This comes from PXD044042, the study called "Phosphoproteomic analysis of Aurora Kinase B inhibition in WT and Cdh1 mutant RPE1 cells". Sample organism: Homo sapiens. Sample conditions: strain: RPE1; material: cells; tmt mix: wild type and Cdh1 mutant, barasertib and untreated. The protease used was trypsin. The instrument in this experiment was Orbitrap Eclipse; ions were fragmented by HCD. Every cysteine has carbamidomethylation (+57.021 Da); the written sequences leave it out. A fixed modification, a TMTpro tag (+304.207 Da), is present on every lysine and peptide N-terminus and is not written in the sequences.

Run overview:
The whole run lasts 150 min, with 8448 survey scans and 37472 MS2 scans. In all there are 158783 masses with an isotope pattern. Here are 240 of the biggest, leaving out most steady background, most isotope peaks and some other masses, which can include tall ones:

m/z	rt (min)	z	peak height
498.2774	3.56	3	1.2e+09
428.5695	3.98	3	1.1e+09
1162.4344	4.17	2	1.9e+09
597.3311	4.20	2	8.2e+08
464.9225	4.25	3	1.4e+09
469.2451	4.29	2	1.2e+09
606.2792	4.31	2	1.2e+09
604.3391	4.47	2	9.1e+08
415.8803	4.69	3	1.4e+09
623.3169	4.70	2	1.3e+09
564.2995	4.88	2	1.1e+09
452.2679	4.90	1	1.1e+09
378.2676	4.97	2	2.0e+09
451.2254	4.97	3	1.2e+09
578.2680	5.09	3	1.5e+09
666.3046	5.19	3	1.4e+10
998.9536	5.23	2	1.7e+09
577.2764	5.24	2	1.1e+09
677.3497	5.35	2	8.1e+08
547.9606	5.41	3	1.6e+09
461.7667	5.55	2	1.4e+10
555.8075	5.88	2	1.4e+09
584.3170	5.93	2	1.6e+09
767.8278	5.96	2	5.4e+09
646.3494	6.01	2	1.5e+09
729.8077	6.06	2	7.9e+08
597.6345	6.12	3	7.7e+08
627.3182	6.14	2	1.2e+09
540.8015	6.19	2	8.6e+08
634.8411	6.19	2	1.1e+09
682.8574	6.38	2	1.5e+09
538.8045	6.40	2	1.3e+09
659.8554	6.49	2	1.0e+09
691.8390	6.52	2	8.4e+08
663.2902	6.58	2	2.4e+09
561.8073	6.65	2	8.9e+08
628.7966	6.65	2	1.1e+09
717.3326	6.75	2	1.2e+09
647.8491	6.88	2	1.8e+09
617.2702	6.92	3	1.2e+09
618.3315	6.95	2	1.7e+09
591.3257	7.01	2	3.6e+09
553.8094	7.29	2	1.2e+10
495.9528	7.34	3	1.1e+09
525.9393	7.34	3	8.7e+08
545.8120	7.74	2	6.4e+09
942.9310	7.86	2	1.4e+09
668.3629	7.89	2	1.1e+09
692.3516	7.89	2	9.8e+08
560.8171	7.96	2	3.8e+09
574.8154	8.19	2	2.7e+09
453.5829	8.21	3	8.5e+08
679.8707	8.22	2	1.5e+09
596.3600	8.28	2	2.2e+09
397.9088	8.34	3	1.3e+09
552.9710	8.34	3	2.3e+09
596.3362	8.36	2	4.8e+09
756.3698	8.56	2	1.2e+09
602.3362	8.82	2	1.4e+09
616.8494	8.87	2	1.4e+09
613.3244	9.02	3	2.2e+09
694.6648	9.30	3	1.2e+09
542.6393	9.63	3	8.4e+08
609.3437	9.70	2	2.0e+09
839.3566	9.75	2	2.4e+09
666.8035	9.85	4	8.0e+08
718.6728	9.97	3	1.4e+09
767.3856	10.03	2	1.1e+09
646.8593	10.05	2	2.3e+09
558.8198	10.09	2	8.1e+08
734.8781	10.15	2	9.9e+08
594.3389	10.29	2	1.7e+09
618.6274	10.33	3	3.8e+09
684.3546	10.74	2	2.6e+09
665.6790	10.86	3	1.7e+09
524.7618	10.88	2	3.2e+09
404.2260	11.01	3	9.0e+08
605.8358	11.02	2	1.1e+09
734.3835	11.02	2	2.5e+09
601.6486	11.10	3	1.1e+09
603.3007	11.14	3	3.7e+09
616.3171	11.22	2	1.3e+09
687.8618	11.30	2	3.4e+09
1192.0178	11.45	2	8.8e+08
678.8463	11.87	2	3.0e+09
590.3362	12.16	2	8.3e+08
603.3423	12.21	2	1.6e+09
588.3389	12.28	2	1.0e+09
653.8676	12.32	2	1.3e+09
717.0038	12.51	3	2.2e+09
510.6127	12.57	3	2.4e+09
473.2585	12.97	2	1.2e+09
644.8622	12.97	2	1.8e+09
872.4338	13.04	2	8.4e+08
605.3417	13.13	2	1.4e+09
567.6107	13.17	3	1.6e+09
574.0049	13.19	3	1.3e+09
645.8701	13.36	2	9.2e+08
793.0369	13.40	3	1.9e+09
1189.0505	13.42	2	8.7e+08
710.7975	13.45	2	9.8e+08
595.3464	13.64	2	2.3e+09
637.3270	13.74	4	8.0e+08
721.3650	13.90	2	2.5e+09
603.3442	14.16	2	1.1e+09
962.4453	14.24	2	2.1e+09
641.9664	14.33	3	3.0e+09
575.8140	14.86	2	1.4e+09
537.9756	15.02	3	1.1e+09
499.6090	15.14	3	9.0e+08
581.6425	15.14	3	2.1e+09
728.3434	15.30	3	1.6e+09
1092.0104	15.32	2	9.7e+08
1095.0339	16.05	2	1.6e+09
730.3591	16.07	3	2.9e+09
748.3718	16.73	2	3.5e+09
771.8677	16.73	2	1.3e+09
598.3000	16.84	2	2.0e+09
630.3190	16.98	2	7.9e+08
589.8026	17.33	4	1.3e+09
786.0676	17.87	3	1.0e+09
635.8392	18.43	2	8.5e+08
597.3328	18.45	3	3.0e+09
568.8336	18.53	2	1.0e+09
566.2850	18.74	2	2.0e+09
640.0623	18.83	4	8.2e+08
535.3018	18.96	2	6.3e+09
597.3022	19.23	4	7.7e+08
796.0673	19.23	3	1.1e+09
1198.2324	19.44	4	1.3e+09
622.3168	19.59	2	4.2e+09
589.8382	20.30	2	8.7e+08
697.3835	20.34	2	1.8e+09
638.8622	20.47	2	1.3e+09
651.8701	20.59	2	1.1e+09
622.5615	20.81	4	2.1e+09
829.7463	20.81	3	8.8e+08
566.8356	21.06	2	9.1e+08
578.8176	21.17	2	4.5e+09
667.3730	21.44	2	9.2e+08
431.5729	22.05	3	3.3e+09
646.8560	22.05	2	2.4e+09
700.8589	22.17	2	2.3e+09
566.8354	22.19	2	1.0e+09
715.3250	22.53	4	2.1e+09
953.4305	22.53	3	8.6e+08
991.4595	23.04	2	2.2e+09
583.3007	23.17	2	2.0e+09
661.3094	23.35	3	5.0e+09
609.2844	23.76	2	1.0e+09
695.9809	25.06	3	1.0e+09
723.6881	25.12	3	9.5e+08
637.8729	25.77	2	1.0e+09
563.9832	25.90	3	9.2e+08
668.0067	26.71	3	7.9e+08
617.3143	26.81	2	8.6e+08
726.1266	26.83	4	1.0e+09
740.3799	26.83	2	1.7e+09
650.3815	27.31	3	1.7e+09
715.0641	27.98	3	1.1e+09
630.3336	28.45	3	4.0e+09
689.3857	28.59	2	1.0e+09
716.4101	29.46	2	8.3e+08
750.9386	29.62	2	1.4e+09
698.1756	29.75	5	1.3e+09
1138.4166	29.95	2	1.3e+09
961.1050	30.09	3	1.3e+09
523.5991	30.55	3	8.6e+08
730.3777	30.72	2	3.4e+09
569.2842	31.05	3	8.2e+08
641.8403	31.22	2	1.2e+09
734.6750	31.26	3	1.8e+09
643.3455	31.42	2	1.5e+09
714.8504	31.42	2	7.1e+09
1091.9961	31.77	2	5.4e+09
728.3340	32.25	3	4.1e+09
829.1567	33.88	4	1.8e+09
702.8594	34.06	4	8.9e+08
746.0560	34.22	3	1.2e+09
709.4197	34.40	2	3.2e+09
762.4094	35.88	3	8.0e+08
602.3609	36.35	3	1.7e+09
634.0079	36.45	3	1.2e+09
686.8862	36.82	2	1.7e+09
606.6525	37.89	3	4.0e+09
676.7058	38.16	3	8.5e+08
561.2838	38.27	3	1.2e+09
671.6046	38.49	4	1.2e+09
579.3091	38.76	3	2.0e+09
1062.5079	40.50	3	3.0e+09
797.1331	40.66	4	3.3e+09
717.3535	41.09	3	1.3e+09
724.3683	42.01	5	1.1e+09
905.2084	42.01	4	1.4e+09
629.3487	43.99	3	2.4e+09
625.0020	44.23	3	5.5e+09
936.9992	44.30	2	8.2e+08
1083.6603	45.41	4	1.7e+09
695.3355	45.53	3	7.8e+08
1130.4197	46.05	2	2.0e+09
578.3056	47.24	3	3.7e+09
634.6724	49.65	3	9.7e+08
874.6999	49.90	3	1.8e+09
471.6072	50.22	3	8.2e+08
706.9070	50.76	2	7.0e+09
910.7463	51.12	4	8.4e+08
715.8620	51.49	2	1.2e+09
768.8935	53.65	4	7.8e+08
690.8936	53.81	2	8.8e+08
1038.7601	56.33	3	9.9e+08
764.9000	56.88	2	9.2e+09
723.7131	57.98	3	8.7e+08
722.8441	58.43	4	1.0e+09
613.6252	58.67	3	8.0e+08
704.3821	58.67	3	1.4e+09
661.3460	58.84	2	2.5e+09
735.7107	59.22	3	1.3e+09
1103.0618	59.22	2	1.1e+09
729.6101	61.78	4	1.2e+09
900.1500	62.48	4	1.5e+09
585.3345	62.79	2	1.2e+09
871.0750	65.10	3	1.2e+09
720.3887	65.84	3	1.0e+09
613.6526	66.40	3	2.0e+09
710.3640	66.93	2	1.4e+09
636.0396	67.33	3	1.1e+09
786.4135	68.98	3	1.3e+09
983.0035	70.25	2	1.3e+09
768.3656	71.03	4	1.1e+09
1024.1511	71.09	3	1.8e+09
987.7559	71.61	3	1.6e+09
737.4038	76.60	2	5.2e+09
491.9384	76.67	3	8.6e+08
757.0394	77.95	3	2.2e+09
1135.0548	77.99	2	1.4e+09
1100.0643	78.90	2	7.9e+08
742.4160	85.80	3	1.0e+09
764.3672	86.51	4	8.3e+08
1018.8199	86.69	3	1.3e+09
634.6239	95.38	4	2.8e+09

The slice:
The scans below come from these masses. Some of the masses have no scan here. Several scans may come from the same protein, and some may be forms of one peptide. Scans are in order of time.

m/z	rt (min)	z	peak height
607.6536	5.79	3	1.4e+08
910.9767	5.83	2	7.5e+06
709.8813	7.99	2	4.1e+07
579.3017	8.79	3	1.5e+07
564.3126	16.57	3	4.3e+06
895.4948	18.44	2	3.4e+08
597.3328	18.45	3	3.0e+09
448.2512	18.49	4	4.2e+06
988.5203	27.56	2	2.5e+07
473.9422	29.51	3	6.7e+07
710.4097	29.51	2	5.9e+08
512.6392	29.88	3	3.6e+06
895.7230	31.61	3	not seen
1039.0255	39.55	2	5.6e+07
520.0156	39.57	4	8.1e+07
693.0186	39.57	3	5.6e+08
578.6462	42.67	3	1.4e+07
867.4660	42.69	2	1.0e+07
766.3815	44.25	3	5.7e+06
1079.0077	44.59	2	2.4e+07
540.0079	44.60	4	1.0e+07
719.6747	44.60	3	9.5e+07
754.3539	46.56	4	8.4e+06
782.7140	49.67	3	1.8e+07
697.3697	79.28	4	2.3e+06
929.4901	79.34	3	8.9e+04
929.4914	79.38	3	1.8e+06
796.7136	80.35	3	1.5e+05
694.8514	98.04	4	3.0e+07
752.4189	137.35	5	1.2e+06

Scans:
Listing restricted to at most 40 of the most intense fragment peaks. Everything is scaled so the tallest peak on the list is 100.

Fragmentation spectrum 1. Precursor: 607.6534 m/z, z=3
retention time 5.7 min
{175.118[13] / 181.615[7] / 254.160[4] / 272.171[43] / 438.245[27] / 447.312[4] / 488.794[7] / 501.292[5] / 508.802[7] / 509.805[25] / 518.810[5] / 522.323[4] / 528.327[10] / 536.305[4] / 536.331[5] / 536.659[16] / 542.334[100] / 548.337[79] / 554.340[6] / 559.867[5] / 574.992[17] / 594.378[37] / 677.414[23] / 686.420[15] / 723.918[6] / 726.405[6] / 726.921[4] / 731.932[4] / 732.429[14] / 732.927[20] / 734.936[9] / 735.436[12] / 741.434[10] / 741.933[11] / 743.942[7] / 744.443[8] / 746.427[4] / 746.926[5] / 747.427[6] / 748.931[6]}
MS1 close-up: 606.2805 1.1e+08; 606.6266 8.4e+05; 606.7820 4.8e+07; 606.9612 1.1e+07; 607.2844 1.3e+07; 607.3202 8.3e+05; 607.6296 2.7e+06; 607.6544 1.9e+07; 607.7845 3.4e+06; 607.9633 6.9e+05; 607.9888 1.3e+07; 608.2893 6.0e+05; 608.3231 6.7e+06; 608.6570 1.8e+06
Fragment assignments: 175.118 [y1 +R]; 272.171 [y2 +P]; 447.312 [b2^2 +KR]; 559.867 [b4^2 +PQ]; 254.160 [y2-18]; 438.245 [y4-98]; 594.378 [b5-98^2]; 726.405 [b7-98^2]; 574.992 [precursor-98^3]
Suggested sequence: KRPQS[Phospho]PS[Phospho]PR
Confidence: 99%
From: Protein SCAF11 (SCAF11, Q99590)

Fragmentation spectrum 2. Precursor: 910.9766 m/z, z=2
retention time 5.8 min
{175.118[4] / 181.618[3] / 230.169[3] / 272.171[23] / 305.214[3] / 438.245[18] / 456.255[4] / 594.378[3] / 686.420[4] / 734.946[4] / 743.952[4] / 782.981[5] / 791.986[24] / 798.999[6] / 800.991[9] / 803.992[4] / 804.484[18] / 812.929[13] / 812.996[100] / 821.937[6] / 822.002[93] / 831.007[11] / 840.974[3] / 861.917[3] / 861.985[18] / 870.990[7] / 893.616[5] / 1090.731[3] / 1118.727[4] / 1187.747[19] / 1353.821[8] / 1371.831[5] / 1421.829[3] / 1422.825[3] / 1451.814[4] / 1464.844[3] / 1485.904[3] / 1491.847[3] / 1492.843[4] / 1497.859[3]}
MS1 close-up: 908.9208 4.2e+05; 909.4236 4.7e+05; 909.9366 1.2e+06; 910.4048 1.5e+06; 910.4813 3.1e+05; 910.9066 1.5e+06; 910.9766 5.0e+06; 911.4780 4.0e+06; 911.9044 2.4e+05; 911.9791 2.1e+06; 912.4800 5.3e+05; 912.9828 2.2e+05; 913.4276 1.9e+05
Fragment assignments: 175.118 [y1 +R]; 272.171 [y2 +P]; 893.616 [b2 +KR]; 1118.727 [b4 +PQ]; 438.245 [y4-98]; 1187.747 [b5-98]; 594.378 [b5-98^2]; 1451.814 [b7-98]; 1090.731 [a4]; 861.985 [precursor-98^2]; 305.214 [intact tag]
Suggested sequence: KRPQS[Phospho]PS[Phospho]PR
Confidence: 99%
From: Protein SCAF11 (SCAF11, Q99590)

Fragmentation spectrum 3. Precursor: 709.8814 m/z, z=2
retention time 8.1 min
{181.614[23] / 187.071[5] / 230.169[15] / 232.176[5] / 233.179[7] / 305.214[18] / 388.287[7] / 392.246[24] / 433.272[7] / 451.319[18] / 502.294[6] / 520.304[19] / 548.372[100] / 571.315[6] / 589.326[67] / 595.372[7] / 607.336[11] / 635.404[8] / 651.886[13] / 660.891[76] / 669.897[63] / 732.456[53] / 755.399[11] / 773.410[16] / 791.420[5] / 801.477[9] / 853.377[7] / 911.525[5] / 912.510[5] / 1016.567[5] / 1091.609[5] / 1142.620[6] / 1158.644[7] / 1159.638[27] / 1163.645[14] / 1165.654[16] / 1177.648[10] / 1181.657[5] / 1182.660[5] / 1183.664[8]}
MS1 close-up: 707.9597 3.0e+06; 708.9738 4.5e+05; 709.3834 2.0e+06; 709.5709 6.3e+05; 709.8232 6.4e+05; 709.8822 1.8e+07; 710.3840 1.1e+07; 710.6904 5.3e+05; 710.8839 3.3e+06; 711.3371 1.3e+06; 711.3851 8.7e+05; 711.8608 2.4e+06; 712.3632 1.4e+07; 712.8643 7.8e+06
Fragment assignments: 451.319 [y1 +K]; 548.372 [y2 +P]; 635.404 [y3 +S]; 732.456 [y4 +P]; 392.246 [b1 +S]; 520.304 [b2 +Q]; 801.477 [y5-98]; 502.294 [b2-18]; 589.326 [b3-98]; 773.410 [b5-98]; 853.377 [b5-18]; 660.891 [precursor-98^2]; 305.214 [intact tag]
Suggested sequence: SQS[Phospho]PSPK
Confidence: 99%
From: Protein SCAF11 (SCAF11, Q99590)

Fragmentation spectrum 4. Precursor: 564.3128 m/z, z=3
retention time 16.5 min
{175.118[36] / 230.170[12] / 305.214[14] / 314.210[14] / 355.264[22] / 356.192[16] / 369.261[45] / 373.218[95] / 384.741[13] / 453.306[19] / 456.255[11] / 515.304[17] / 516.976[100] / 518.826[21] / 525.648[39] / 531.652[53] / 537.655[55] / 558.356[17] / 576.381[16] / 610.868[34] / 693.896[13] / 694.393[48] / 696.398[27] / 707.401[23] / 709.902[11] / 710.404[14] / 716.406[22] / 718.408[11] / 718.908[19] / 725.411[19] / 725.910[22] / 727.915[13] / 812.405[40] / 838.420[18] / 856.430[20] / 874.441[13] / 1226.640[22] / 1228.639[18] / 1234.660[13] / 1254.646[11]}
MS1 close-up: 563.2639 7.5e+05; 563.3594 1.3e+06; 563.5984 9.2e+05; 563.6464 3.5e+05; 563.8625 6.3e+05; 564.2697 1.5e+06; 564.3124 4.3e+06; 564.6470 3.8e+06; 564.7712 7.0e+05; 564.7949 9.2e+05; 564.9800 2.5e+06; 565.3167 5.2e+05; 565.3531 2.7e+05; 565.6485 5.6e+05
Fragment assignments: 175.118 [y1 +R]; 373.218 [y3 +PT]; 369.261 [b1^2 +K]; 453.306 [b3^2 +PA]; 518.826 [b4^2 +M]; 356.192 [y3-17]; 456.255 [y4-98]; 856.430 [y8-98]; 610.868 [b6-98^2]; 531.652 [precursor-98^3]; 305.214 [intact tag]
Suggested sequence: KPAMTT[Phospho]PTR
Confidence: 90%
Not ruled out: KPAMT[Phospho]TPTR (confidence 5%)
From: Protein SCAF11 (SCAF11, Q99590)

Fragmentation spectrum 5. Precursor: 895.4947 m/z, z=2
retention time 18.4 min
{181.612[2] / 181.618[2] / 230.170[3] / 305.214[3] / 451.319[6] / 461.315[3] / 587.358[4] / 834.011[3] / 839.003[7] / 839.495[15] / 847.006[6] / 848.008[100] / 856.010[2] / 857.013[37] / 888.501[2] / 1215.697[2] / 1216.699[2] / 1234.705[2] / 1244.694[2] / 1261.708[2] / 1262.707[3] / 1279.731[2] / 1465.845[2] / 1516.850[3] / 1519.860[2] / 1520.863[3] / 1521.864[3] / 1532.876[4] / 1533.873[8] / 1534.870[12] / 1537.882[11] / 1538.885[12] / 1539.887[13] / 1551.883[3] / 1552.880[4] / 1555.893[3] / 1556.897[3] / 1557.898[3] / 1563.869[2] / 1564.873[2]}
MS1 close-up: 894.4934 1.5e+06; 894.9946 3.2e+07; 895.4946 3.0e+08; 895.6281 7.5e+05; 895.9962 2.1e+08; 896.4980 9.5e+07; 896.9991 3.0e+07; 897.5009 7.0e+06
Fragment assignments: 451.319 [y1 +K]; 461.315 [b1 +R]; 587.358 [b3-98]; 305.214 [intact tag]
Suggested sequence: RGS[Phospho]IGENQIK
Confidence: 90%
From: Isoform 4 of Caldesmon (CALD1, Q05682-4)

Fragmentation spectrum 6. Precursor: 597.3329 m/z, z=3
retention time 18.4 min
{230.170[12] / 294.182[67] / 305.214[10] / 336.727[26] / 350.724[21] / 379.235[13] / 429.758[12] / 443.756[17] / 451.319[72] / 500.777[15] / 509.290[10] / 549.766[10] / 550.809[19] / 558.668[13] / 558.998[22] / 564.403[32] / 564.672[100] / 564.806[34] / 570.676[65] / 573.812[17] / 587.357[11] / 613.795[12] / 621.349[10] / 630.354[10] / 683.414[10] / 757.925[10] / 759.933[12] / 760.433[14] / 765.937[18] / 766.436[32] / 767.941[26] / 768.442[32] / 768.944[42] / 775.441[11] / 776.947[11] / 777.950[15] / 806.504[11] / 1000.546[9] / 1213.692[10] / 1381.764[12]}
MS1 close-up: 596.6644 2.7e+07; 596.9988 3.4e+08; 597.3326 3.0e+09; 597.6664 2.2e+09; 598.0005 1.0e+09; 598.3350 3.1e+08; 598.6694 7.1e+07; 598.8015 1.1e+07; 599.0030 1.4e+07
Fragment assignments: 451.319 [y1 +K]; 564.403 [y2 +I]; 806.504 [y4 +NQ]; 549.766 [b7^2]; 613.795 [b8^2 +Q]; 587.357 [b3-98]; 294.182 [b3-98^2]; 350.724 [b4-98^2]; 379.235 [b5-98^2]; 443.756 [b6-98^2]; 1000.546 [b7-98]; 500.777 [b7-98^2]; 564.806 [b8-98^2]; 621.349 [b9-98^2]; 564.672 [precursor-98^3]; 305.214 [intact tag]
Suggested sequence: RGS[Phospho]IGENQIK
Confidence: 99%
From: Isoform 4 of Caldesmon (CALD1, Q05682-4)

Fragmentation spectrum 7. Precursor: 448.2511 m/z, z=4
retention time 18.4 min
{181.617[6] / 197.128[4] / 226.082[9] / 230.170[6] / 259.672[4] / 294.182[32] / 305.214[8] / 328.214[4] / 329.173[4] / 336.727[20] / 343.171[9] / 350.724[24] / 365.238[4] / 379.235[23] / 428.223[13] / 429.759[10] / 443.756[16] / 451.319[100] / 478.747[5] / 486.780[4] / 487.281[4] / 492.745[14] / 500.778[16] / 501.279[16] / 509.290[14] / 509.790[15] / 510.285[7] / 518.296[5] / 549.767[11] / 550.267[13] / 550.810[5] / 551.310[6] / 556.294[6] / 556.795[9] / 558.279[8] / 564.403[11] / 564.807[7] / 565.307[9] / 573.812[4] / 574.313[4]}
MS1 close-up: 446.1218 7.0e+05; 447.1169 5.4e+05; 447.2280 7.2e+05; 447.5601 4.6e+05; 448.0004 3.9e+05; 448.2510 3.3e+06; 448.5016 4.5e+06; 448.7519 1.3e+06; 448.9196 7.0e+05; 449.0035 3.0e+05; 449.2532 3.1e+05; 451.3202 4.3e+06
Same neutral mass as scan 6, in a different charge state and at about the same time. Recurring here: scan 6's b7^2, y1 and y2.
Fragment assignments: 451.319 [y1 +K]; 564.403 [y2 +I]; 259.672 [b2^2 +RG]; 343.171 [b3^2 +S[Phospho]]; 428.223 [b5^2 +IG]; 492.745 [b6^2 +E]; 549.767 [b7^2 +N]; 294.182 [b3-98^2]; 350.724 [b4-98^2]; 379.235 [b5-98^2]; 500.778 [b7-98^2]; 564.807 [b8-98^2]; 305.214 [intact tag]; 501.279 [b7-98^2 iso1]; 550.267 [b7^2 iso1]; 565.307 [b8-98^2 iso1]
Suggested sequence: RGS[Phospho]IGENQIK
Confidence: 99%
From: Isoform 4 of Caldesmon (CALD1, Q05682-4)

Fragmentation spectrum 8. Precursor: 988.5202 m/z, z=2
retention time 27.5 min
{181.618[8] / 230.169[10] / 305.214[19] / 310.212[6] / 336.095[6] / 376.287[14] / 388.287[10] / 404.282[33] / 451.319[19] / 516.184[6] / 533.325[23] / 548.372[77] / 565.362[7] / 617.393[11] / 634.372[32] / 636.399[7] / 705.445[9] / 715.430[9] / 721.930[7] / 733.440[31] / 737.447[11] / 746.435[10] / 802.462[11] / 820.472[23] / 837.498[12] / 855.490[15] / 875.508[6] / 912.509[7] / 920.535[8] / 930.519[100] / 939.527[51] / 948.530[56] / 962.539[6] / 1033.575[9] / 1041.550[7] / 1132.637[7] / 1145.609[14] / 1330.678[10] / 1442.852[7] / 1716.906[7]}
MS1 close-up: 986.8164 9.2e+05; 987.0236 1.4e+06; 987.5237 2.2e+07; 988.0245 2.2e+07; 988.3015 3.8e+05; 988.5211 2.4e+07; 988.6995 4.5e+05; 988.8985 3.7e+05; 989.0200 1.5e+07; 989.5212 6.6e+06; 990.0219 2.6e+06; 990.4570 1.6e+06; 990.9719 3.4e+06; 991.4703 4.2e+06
Fragment assignments: 451.319 [y1 +K]; 548.372 [y2 +P]; 404.282 [b1 +V]; 533.325 [b2 +E]; 634.372 [b3 +T]; 733.440 [b4 +V]; 820.472 [b5 +S]; 948.530 [b6 +Q]; 617.393 [y3-98]; 746.435 [y4-98]; 1145.609 [y8-98]; 715.430 [b4-18]; 802.462 [b5-18]; 930.519 [b6-18]; 1330.678 [b10-98]; 376.287 [a1]; 705.445 [a4]; 920.535 [a6]; 939.527 [precursor-98^2]; 305.214 [intact tag]
Suggested sequence: VETVSQPSES[Phospho]PK
Confidence: 95%
From: Protein SCAF11 (SCAF11, Q99590)

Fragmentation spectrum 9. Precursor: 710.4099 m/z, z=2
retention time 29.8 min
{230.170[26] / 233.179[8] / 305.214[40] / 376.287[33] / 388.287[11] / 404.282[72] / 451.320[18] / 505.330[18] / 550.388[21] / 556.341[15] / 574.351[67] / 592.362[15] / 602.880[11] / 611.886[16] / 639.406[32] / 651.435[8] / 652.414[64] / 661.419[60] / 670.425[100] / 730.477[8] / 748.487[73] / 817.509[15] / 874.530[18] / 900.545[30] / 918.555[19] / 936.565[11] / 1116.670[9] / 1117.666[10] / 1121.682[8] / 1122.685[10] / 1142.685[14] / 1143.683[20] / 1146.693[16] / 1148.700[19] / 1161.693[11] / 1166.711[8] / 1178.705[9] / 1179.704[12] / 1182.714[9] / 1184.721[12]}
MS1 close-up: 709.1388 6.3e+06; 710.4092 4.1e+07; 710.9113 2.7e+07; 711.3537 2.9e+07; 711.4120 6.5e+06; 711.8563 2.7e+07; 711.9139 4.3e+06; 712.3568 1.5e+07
Fragment assignments: 550.388 [y2 +KV]; 651.435 [y3 +T]; 748.487 [y4 +P]; 404.282 [b1 +V]; 505.330 [b2 +T]; 730.477 [y4-18]; 817.509 [y5-98]; 918.555 [y6-98]; 574.351 [b3-98]; 602.880 [b6-98^2]; 376.287 [a1]; 661.419 [precursor-98^2]; 305.214 [intact tag]
Suggested sequence: VTS[Phospho]PTKV
Confidence: 98%
From: Isoform 4 of Caldesmon (CALD1, Q05682-4) (or a close relative)

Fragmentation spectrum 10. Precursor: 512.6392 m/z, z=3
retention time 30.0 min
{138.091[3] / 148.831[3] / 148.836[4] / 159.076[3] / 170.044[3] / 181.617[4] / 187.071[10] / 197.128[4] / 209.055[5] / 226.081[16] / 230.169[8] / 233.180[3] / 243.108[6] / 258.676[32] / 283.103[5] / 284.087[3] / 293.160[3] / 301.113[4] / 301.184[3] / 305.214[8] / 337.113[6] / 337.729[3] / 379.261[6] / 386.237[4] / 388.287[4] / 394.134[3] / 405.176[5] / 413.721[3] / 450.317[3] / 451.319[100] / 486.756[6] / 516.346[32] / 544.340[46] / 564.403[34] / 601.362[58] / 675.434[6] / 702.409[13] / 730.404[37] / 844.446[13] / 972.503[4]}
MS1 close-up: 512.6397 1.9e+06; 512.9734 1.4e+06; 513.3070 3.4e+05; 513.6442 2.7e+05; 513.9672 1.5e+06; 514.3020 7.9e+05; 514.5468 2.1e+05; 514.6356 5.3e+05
Fragment assignments: 451.319 [y1 +K]; 564.403 [y2 +I]; 544.340 [b3 +GS[Dehydrated]I]; 601.362 [b4 +G]; 730.404 [b5 +E]; 844.446 [b6 +N]; 972.503 [b7 +Q]; 675.434 [y3-17]; 516.346 [a3]; 702.409 [a5]; 159.076 [int. GE-28]; 187.071 [int. GE]; 243.108 [int. NQ]; 283.103 [int. GEN-18]; 301.113 [int. GEN]; 305.214 [intact tag]
Suggested sequence: GS[Dehydrated]IGENQIK
Confidence: 85%
From: Isoform 4 of Caldesmon (CALD1, Q05682-4)

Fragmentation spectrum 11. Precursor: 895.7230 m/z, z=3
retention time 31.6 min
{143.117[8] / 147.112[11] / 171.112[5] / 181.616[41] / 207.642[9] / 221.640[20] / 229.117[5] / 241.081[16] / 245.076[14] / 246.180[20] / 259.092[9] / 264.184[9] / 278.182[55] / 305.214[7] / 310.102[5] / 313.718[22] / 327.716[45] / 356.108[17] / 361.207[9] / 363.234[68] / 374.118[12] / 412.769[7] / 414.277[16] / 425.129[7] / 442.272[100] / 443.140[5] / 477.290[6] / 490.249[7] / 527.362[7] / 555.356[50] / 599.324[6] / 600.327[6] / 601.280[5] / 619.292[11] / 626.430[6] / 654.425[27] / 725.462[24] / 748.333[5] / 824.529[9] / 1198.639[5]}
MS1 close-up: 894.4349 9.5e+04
Fragment assignments: no assignments
Suggested sequence: no peptide assigned

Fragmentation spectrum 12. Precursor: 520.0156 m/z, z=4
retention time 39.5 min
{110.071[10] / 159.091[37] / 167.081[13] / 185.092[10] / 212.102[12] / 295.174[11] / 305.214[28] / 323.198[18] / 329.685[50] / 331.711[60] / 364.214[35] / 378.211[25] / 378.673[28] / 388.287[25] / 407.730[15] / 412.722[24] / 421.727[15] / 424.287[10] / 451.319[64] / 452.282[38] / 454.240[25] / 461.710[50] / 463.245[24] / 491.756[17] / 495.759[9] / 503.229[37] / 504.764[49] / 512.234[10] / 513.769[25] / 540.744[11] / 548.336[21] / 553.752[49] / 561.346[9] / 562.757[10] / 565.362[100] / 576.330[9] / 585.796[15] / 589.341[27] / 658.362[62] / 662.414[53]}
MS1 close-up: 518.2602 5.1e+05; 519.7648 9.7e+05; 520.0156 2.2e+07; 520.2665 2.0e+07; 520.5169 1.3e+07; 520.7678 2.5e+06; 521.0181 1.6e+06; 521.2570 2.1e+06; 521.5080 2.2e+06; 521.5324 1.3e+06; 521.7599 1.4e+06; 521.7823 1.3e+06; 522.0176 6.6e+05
Fragment assignments: 451.319 [y1 +K]; 565.362 [y2 +N]; 662.414 [y3 +P]; 331.711 [y3^2]; 452.282 [b1 +F]; 589.341 [b2 +H]; 295.174 [b2^2]; 378.673 [b3^2 +S[Phospho]]; 548.336 [y2-17]; 323.198 [y3-17^2]; 658.362 [b3-98]; 329.685 [b3-98^2]; 378.211 [b4-98^2]; 421.727 [b5-98^2]; 461.710 [b5-18^2]; 512.234 [b6-18^2]; 562.757 [b7-18^2]; 424.287 [a1]; 561.346 [a2]; 167.081 [int. PS-18]; 185.092 [int. PS]; 212.102 [int. PN]; 110.071 [immonium H]; 159.091 [immonium W]; 305.214 [intact tag]
Suggested sequence: FHS[Phospho]PSTTWSPNK
Confidence: 99%
From: Protein SCAF11 (SCAF11, Q99590)

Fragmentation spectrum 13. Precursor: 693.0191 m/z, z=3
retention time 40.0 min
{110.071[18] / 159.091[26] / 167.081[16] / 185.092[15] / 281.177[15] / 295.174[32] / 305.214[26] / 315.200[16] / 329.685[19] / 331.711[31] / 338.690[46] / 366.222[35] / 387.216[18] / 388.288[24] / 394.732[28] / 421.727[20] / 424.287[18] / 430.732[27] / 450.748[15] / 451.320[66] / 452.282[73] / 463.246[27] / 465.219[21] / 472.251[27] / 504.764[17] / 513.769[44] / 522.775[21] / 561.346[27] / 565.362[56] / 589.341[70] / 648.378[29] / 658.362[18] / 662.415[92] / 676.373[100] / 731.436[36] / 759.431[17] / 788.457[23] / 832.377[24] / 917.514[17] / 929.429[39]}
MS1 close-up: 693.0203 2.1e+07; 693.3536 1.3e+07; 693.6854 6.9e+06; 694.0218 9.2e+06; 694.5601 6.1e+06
Same neutral mass as scan 12, in a different charge state and at about the same time. A modification may sit on another residue here, which would move the fragments between the two sites. Recurring here: scan 12's b1, b2, b2^2, y1, y2, y3 and y3^2.
Fragment assignments: 451.320 [y1 +K]; 565.362 [y2 +N]; 662.415 [y3 +P]; 331.711 [y3^2]; 452.282 [b1 +F]; 589.341 [b2 +H]; 295.174 [b2^2]; 676.373 [b3 +S]; 338.690 [b3^2]; 387.216 [b4^2 +P]; 430.732 [b5^2 +S]; 731.436 [y4-98]; 366.222 [y4-98^2]; 917.514 [y5-98]; 658.362 [b3-18]; 329.685 [b3-18^2]; 421.727 [b5-18^2]; 472.251 [b6-18^2]; 522.775 [b7-18^2]; 424.287 [a1]; 561.346 [a2]; 648.378 [a3]; 167.081 [int. SP-18]; 185.092 [int. SP]; 110.071 [immonium H]; 159.091 [immonium W]; 305.214 [intact tag]
Suggested sequence: FHSPSTTWS[Phospho]PNK
Confidence: 95%
From: Protein SCAF11 (SCAF11, Q99590)

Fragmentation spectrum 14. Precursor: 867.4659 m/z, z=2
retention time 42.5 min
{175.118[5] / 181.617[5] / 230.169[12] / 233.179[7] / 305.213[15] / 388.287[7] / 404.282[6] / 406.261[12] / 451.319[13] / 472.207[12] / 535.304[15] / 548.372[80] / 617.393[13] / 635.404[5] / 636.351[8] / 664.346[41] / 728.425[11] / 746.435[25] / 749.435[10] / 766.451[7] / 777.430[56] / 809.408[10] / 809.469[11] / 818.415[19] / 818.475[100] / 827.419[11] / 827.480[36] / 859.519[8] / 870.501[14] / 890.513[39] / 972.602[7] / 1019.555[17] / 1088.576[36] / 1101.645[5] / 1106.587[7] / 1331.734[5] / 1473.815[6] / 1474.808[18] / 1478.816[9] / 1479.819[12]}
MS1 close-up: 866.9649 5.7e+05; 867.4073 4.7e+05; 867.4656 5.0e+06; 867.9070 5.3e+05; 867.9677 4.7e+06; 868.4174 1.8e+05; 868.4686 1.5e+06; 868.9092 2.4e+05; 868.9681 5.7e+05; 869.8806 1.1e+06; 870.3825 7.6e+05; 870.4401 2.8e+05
Fragment assignments: 451.319 [y1 +K]; 548.372 [y2 +P]; 406.261 [b1 +T]; 535.304 [b2 +E]; 664.346 [b3 +E]; 777.430 [b4 +L]; 890.513 [b5 +I]; 1019.555 [b6 +E]; 617.393 [y3-98]; 746.435 [y4-98]; 859.519 [y5-98]; 972.602 [y6-98]; 1101.645 [y7-98]; 1088.576 [b7-98]; 636.351 [a3]; 749.435 [a4]; 818.475 [precursor-98^2]; 305.213 [intact tag]
Suggested sequence: TEELIES[Phospho]PK
Confidence: 99%
From: Protein SCAF11 (SCAF11, Q99590)

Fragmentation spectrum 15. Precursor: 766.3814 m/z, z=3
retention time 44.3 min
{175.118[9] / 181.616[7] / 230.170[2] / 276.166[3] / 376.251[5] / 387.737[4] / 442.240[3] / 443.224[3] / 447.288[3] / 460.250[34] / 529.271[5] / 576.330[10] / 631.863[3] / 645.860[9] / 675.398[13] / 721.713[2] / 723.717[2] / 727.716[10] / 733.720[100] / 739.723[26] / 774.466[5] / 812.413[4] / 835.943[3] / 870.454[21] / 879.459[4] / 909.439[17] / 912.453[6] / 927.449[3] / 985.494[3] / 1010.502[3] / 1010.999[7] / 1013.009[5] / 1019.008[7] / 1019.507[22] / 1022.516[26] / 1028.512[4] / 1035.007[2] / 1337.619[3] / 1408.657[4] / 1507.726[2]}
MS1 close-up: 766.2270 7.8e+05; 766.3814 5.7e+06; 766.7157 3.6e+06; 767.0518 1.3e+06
Fragment assignments: 175.118 [y1 +R]; 276.166 [y2 +T]; 460.250 [y4 +PS]; 376.251 [b1 +A]; 447.288 [b2 +A]; 576.330 [b3 +E]; 675.398 [b4 +V]; 774.466 [b5 +V]; 645.860 [b10^2]; 835.943 [b14^2]; 442.240 [y4-18]; 443.224 [y4-17]; 529.271 [y5-98]; 909.439 [y9-98]; 812.413 [y16-98^2]; 912.453 [y18-98^2]; 870.454 [b15-98^2]; 733.720 [precursor-98^3]
Suggested sequence: AAEVVASAMRPGPES[Phospho]PSTR
Confidence: 99%
From: Isoform 2 of AP-4 complex accessory subunit Tepsin (TEPSIN, Q96N21-2)

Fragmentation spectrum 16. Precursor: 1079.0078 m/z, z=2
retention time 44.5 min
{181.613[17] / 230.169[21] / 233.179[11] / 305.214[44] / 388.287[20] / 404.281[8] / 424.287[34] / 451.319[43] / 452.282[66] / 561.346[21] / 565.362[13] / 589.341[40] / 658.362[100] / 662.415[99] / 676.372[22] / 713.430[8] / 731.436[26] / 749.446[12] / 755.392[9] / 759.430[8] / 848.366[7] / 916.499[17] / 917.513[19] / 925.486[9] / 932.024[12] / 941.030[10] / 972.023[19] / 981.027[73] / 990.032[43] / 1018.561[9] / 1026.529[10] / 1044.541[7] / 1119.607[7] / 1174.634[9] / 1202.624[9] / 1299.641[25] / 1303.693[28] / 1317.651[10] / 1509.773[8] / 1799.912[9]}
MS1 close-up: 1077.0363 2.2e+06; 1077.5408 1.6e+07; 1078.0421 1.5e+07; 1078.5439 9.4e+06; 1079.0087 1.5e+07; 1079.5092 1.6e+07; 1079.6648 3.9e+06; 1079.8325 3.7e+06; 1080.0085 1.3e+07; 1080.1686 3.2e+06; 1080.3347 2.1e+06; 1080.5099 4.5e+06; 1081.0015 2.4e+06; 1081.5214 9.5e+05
Compared with scan 13, this peptide measures about 79.97 Da heavier. The peaks in common include scan 13's b1, b2, y1, y2 and y3.
Fragment assignments: 451.319 [y1 +K]; 565.362 [y2 +N]; 662.415 [y3 +P]; 452.282 [b1 +F]; 589.341 [b2 +H]; 731.436 [y4-98]; 917.513 [y5-98]; 1018.561 [y6-98]; 1119.607 [y7-98]; 1303.693 [y9-98]; 658.362 [b3-98]; 1044.541 [b7-98]; 424.287 [a1]; 561.346 [a2]; 305.214 [intact tag]
Suggested sequence: FHS[Phospho]PSTTWS[Phospho]PNK
Confidence: 85%
Not ruled out: FHSPS[Phospho]TTWS[Phospho]PNK (confidence 15%)
From: Protein SCAF11 (SCAF11, Q99590)

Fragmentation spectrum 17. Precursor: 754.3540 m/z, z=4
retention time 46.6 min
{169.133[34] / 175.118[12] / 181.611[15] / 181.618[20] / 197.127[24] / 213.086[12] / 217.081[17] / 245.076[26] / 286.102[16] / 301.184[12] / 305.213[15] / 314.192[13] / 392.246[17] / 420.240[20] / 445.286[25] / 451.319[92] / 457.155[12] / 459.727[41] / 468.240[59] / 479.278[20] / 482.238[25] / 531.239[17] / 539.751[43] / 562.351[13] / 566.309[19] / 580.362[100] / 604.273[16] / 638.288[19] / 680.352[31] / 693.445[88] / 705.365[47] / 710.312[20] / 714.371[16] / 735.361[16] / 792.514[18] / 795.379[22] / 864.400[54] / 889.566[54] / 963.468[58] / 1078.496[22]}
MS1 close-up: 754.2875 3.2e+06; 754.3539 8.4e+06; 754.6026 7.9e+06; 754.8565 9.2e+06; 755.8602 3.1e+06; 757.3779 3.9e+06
Fragment assignments: 451.319 [y1 +K]; 580.362 [y2 +E]; 693.445 [y3 +L]; 792.514 [y4 +V]; 889.566 [y5 +P]; 445.286 [y5^2]; 392.246 [b1 +S]; 479.278 [b2 +S]; 566.309 [b3 +S]; 680.352 [b4 +N]; 795.379 [b5 +D]; 562.351 [y2-18]; 864.400 [b6-98]; 963.468 [b7-98]; 1078.496 [b8-98]; 169.133 [int. PV-28]; 197.127 [int. PV]; 217.081 [int. ES]; 245.076 [int. DE]; 305.213 [intact tag]
Suggested sequence: SSSNDS[Phospho]VDEETAESDTSPVLEK
Confidence: 98%
From: Protein SCAF11 (SCAF11, Q99590)

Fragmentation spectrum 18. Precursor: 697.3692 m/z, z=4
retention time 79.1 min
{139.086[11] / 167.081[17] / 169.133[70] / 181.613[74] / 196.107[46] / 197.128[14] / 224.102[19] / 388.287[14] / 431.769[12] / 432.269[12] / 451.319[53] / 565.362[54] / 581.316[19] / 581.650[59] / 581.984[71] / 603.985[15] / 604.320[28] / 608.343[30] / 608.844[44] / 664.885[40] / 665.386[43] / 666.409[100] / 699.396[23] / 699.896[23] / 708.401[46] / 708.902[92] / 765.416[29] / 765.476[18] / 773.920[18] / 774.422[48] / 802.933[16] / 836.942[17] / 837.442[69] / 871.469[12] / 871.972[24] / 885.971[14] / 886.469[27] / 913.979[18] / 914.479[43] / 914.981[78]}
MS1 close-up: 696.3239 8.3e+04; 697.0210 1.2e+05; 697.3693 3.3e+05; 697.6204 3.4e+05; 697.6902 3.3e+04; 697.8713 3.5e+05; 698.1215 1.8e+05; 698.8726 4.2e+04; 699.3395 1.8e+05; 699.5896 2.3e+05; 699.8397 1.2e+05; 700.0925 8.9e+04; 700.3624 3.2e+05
Fragment assignments: 451.319 [y1 +K]; 565.362 [y2 +N]; 666.409 [y3 +T]; 765.476 [y4 +V]; 431.769 [y5^2 +P]; 608.343 [b7^2]; 664.885 [b8^2 +L]; 708.401 [b9^2 +S]; 773.920 [b10^2 +M]; 699.396 [b9-18^2]; 836.942 [b12-98^2]; 913.979 [b14-98^2]; 432.269 [y5^2 iso1]; 608.844 [b7^2 iso1]; 665.386 [b8^2 iso1]; 699.896 [b9-18^2 iso1]
Suggested sequence: TRPWLQELSMGS[Phospho]PGPVTNK
Confidence: 98%
From: Isoform 2 of AP-4 complex accessory subunit Tepsin (TEPSIN, Q96N21-2) (or a close relative)

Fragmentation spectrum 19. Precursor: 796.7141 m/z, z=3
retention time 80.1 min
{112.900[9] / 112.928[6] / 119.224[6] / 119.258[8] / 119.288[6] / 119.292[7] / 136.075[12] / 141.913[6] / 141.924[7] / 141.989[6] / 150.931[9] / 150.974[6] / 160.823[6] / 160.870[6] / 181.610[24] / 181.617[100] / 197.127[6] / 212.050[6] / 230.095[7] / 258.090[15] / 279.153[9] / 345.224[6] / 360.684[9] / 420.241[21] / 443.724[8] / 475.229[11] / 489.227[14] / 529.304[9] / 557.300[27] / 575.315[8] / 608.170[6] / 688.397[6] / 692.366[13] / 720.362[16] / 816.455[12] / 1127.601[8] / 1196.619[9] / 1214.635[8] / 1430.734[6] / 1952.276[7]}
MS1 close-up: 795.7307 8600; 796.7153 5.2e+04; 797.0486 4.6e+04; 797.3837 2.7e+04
Fragment assignments: 345.224 [y3 +LGR]; 575.315 [y5 +TE]; 688.397 [y6 +L]; 816.455 [y7 +Q]; 420.241 [b1 +D]; 557.300 [b2 +H]; 279.153 [b2^2]; 720.362 [b3 +Y]; 360.684 [b3^2]; 489.227 [b5^2 +PC]; 1127.601 [y10-98]; 1214.635 [y11-98]; 529.304 [a2]; 692.366 [a3]; 136.075 [immonium Y]
Suggested sequence: DHYPCVSS[Phospho]LEQLTELGR
Confidence: 85%
Not ruled out: DHYPCVS[Phospho]SLEQLTELGR (confidence 10%)
From: Cytoskeleton-associated protein 2 (CKAP2, Q8WWK9)

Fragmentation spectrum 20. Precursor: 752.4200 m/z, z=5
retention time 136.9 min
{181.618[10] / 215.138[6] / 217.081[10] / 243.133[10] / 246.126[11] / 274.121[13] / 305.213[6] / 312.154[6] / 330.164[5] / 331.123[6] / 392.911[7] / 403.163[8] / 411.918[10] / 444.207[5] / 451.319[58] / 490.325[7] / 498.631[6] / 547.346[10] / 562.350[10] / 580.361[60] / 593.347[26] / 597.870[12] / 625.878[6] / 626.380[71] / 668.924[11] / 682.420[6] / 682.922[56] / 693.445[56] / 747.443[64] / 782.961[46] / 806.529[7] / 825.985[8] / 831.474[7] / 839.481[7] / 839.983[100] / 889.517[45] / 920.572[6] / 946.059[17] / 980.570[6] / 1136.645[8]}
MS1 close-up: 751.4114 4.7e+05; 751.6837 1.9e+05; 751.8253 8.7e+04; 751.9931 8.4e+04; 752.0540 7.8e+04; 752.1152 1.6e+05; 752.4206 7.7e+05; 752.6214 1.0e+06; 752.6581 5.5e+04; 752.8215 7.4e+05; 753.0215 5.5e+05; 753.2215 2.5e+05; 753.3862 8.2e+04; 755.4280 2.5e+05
Fragment assignments: 451.319 [y1 +K]; 580.361 [y2 +E]; 693.445 [y3 +L]; 806.529 [y4 +I]; 920.572 [y5 +N]; 1136.645 [y7 +SE]; 490.325 [b3^2 +KLE]; 547.346 [b4^2 +N]; 597.870 [b5^2 +T]; 626.380 [b6^2 +G]; 682.922 [b7^2 +I]; 747.443 [b8^2 +E]; 782.961 [b9^2 +A]; 839.983 [b10^2 +N]; 889.517 [b11^2 +V]; 946.059 [b12^2 +L]; 562.350 [y2-18]; 831.474 [b10-17^2]; 215.138 [int. LE-28]; 217.081 [int. ES]; 243.133 [int. LE]; 246.126 [int. LC-28]; 274.121 [int. LC]; 312.154 [int. LES-18]; 330.164 [int. LES]; 331.123 [int. SEN]; 403.163 [int. CLE]; 444.207 [int. ISEN]; 305.213 [intact tag]
Suggested sequence: KLENTGIEANVLCLESEISENILEK
Confidence: 99%
From: Protein SCAF11 (SCAF11, Q99590)

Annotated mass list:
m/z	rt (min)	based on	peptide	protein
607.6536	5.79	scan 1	KRPQS[Phospho]PS[Phospho]PR	SCAF11
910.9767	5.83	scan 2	KRPQS[Phospho]PS[Phospho]PR	SCAF11
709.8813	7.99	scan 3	SQS[Phospho]PSPK	SCAF11
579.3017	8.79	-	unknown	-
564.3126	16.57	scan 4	KPAMTT[Phospho]PTR (site uncertain)	SCAF11
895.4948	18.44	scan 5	RGS[Phospho]IGENQIK	CALD1
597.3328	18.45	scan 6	RGS[Phospho]IGENQIK	CALD1
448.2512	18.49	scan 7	RGS[Phospho]IGENQIK	CALD1
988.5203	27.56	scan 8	VETVSQPSES[Phospho]PK	SCAF11
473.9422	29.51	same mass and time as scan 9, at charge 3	VTS[Phospho]PTKV	CALD1 (or a close relative)
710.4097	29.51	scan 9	VTS[Phospho]PTKV	CALD1 (or a close relative)
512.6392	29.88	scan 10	GS[Dehydrated]IGENQIK	CALD1
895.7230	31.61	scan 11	unknown	-
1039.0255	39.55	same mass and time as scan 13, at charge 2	FHSPSTTWS[Phospho]PNK	SCAF11
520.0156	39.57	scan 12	FHS[Phospho]PSTTWSPNK	SCAF11
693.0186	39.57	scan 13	FHSPSTTWS[Phospho]PNK	SCAF11
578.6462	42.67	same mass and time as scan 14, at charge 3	TEELIES[Phospho]PK	SCAF11
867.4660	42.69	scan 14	TEELIES[Phospho]PK	SCAF11
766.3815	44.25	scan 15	AAEVVASAMRPGPES[Phospho]PSTR	TEPSIN
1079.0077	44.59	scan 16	FHS[Phospho]PSTTWS[Phospho]PNK (site uncertain)	SCAF11
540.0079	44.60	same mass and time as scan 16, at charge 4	FHS[Phospho]PSTTWS[Phospho]PNK (site uncertain)	SCAF11
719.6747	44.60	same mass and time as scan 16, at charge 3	FHS[Phospho]PSTTWS[Phospho]PNK (site uncertain)	SCAF11
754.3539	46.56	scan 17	SSSNDS[Phospho]VDEETAESDTSPVLEK	SCAF11
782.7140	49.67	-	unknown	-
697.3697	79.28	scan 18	TRPWLQELSMGS[Phospho]PGPVTNK	TEPSIN (or a close relative)
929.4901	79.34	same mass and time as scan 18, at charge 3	TRPWLQELSMGS[Phospho]PGPVTNK	TEPSIN (or a close relative)
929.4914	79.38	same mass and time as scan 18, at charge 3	TRPWLQELSMGS[Phospho]PGPVTNK	TEPSIN (or a close relative)
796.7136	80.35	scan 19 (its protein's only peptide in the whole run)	DHYPCVSS[Phospho]LEQLTELGR (site uncertain)	CKAP2 (rests on one peptide)
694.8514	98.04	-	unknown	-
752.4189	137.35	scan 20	KLENTGIEANVLCLESEISENILEK	SCAF11

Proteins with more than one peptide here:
- Scans 1, 2, 3, 4, 8, 12, 13, 14, 16, 17 and 20: 8 peptides of Protein SCAF11 (SCAF11, Q99590). These scans cover residues 313-321, 400-421, 494-518, 602-610, 767-778, 794-805, 812-820 and 830-836 of its 1463 residues.
- Scans 5, 6, 7, 9 and 10: 3 peptides of Isoform 4 of Caldesmon (CALD1, Q05682-4). These scans cover residues 200-209 and 532-538 of its 538 residues. 1 of the peptides could also come from a close relative.
- Scans 15 and 18: 2 peptides of Isoform 2 of AP-4 complex accessory subunit Tepsin (TEPSIN, Q96N21-2). These scans cover residues 37-55 and 238-256 of its 441 residues. 1 of the peptides could also come from a close relative.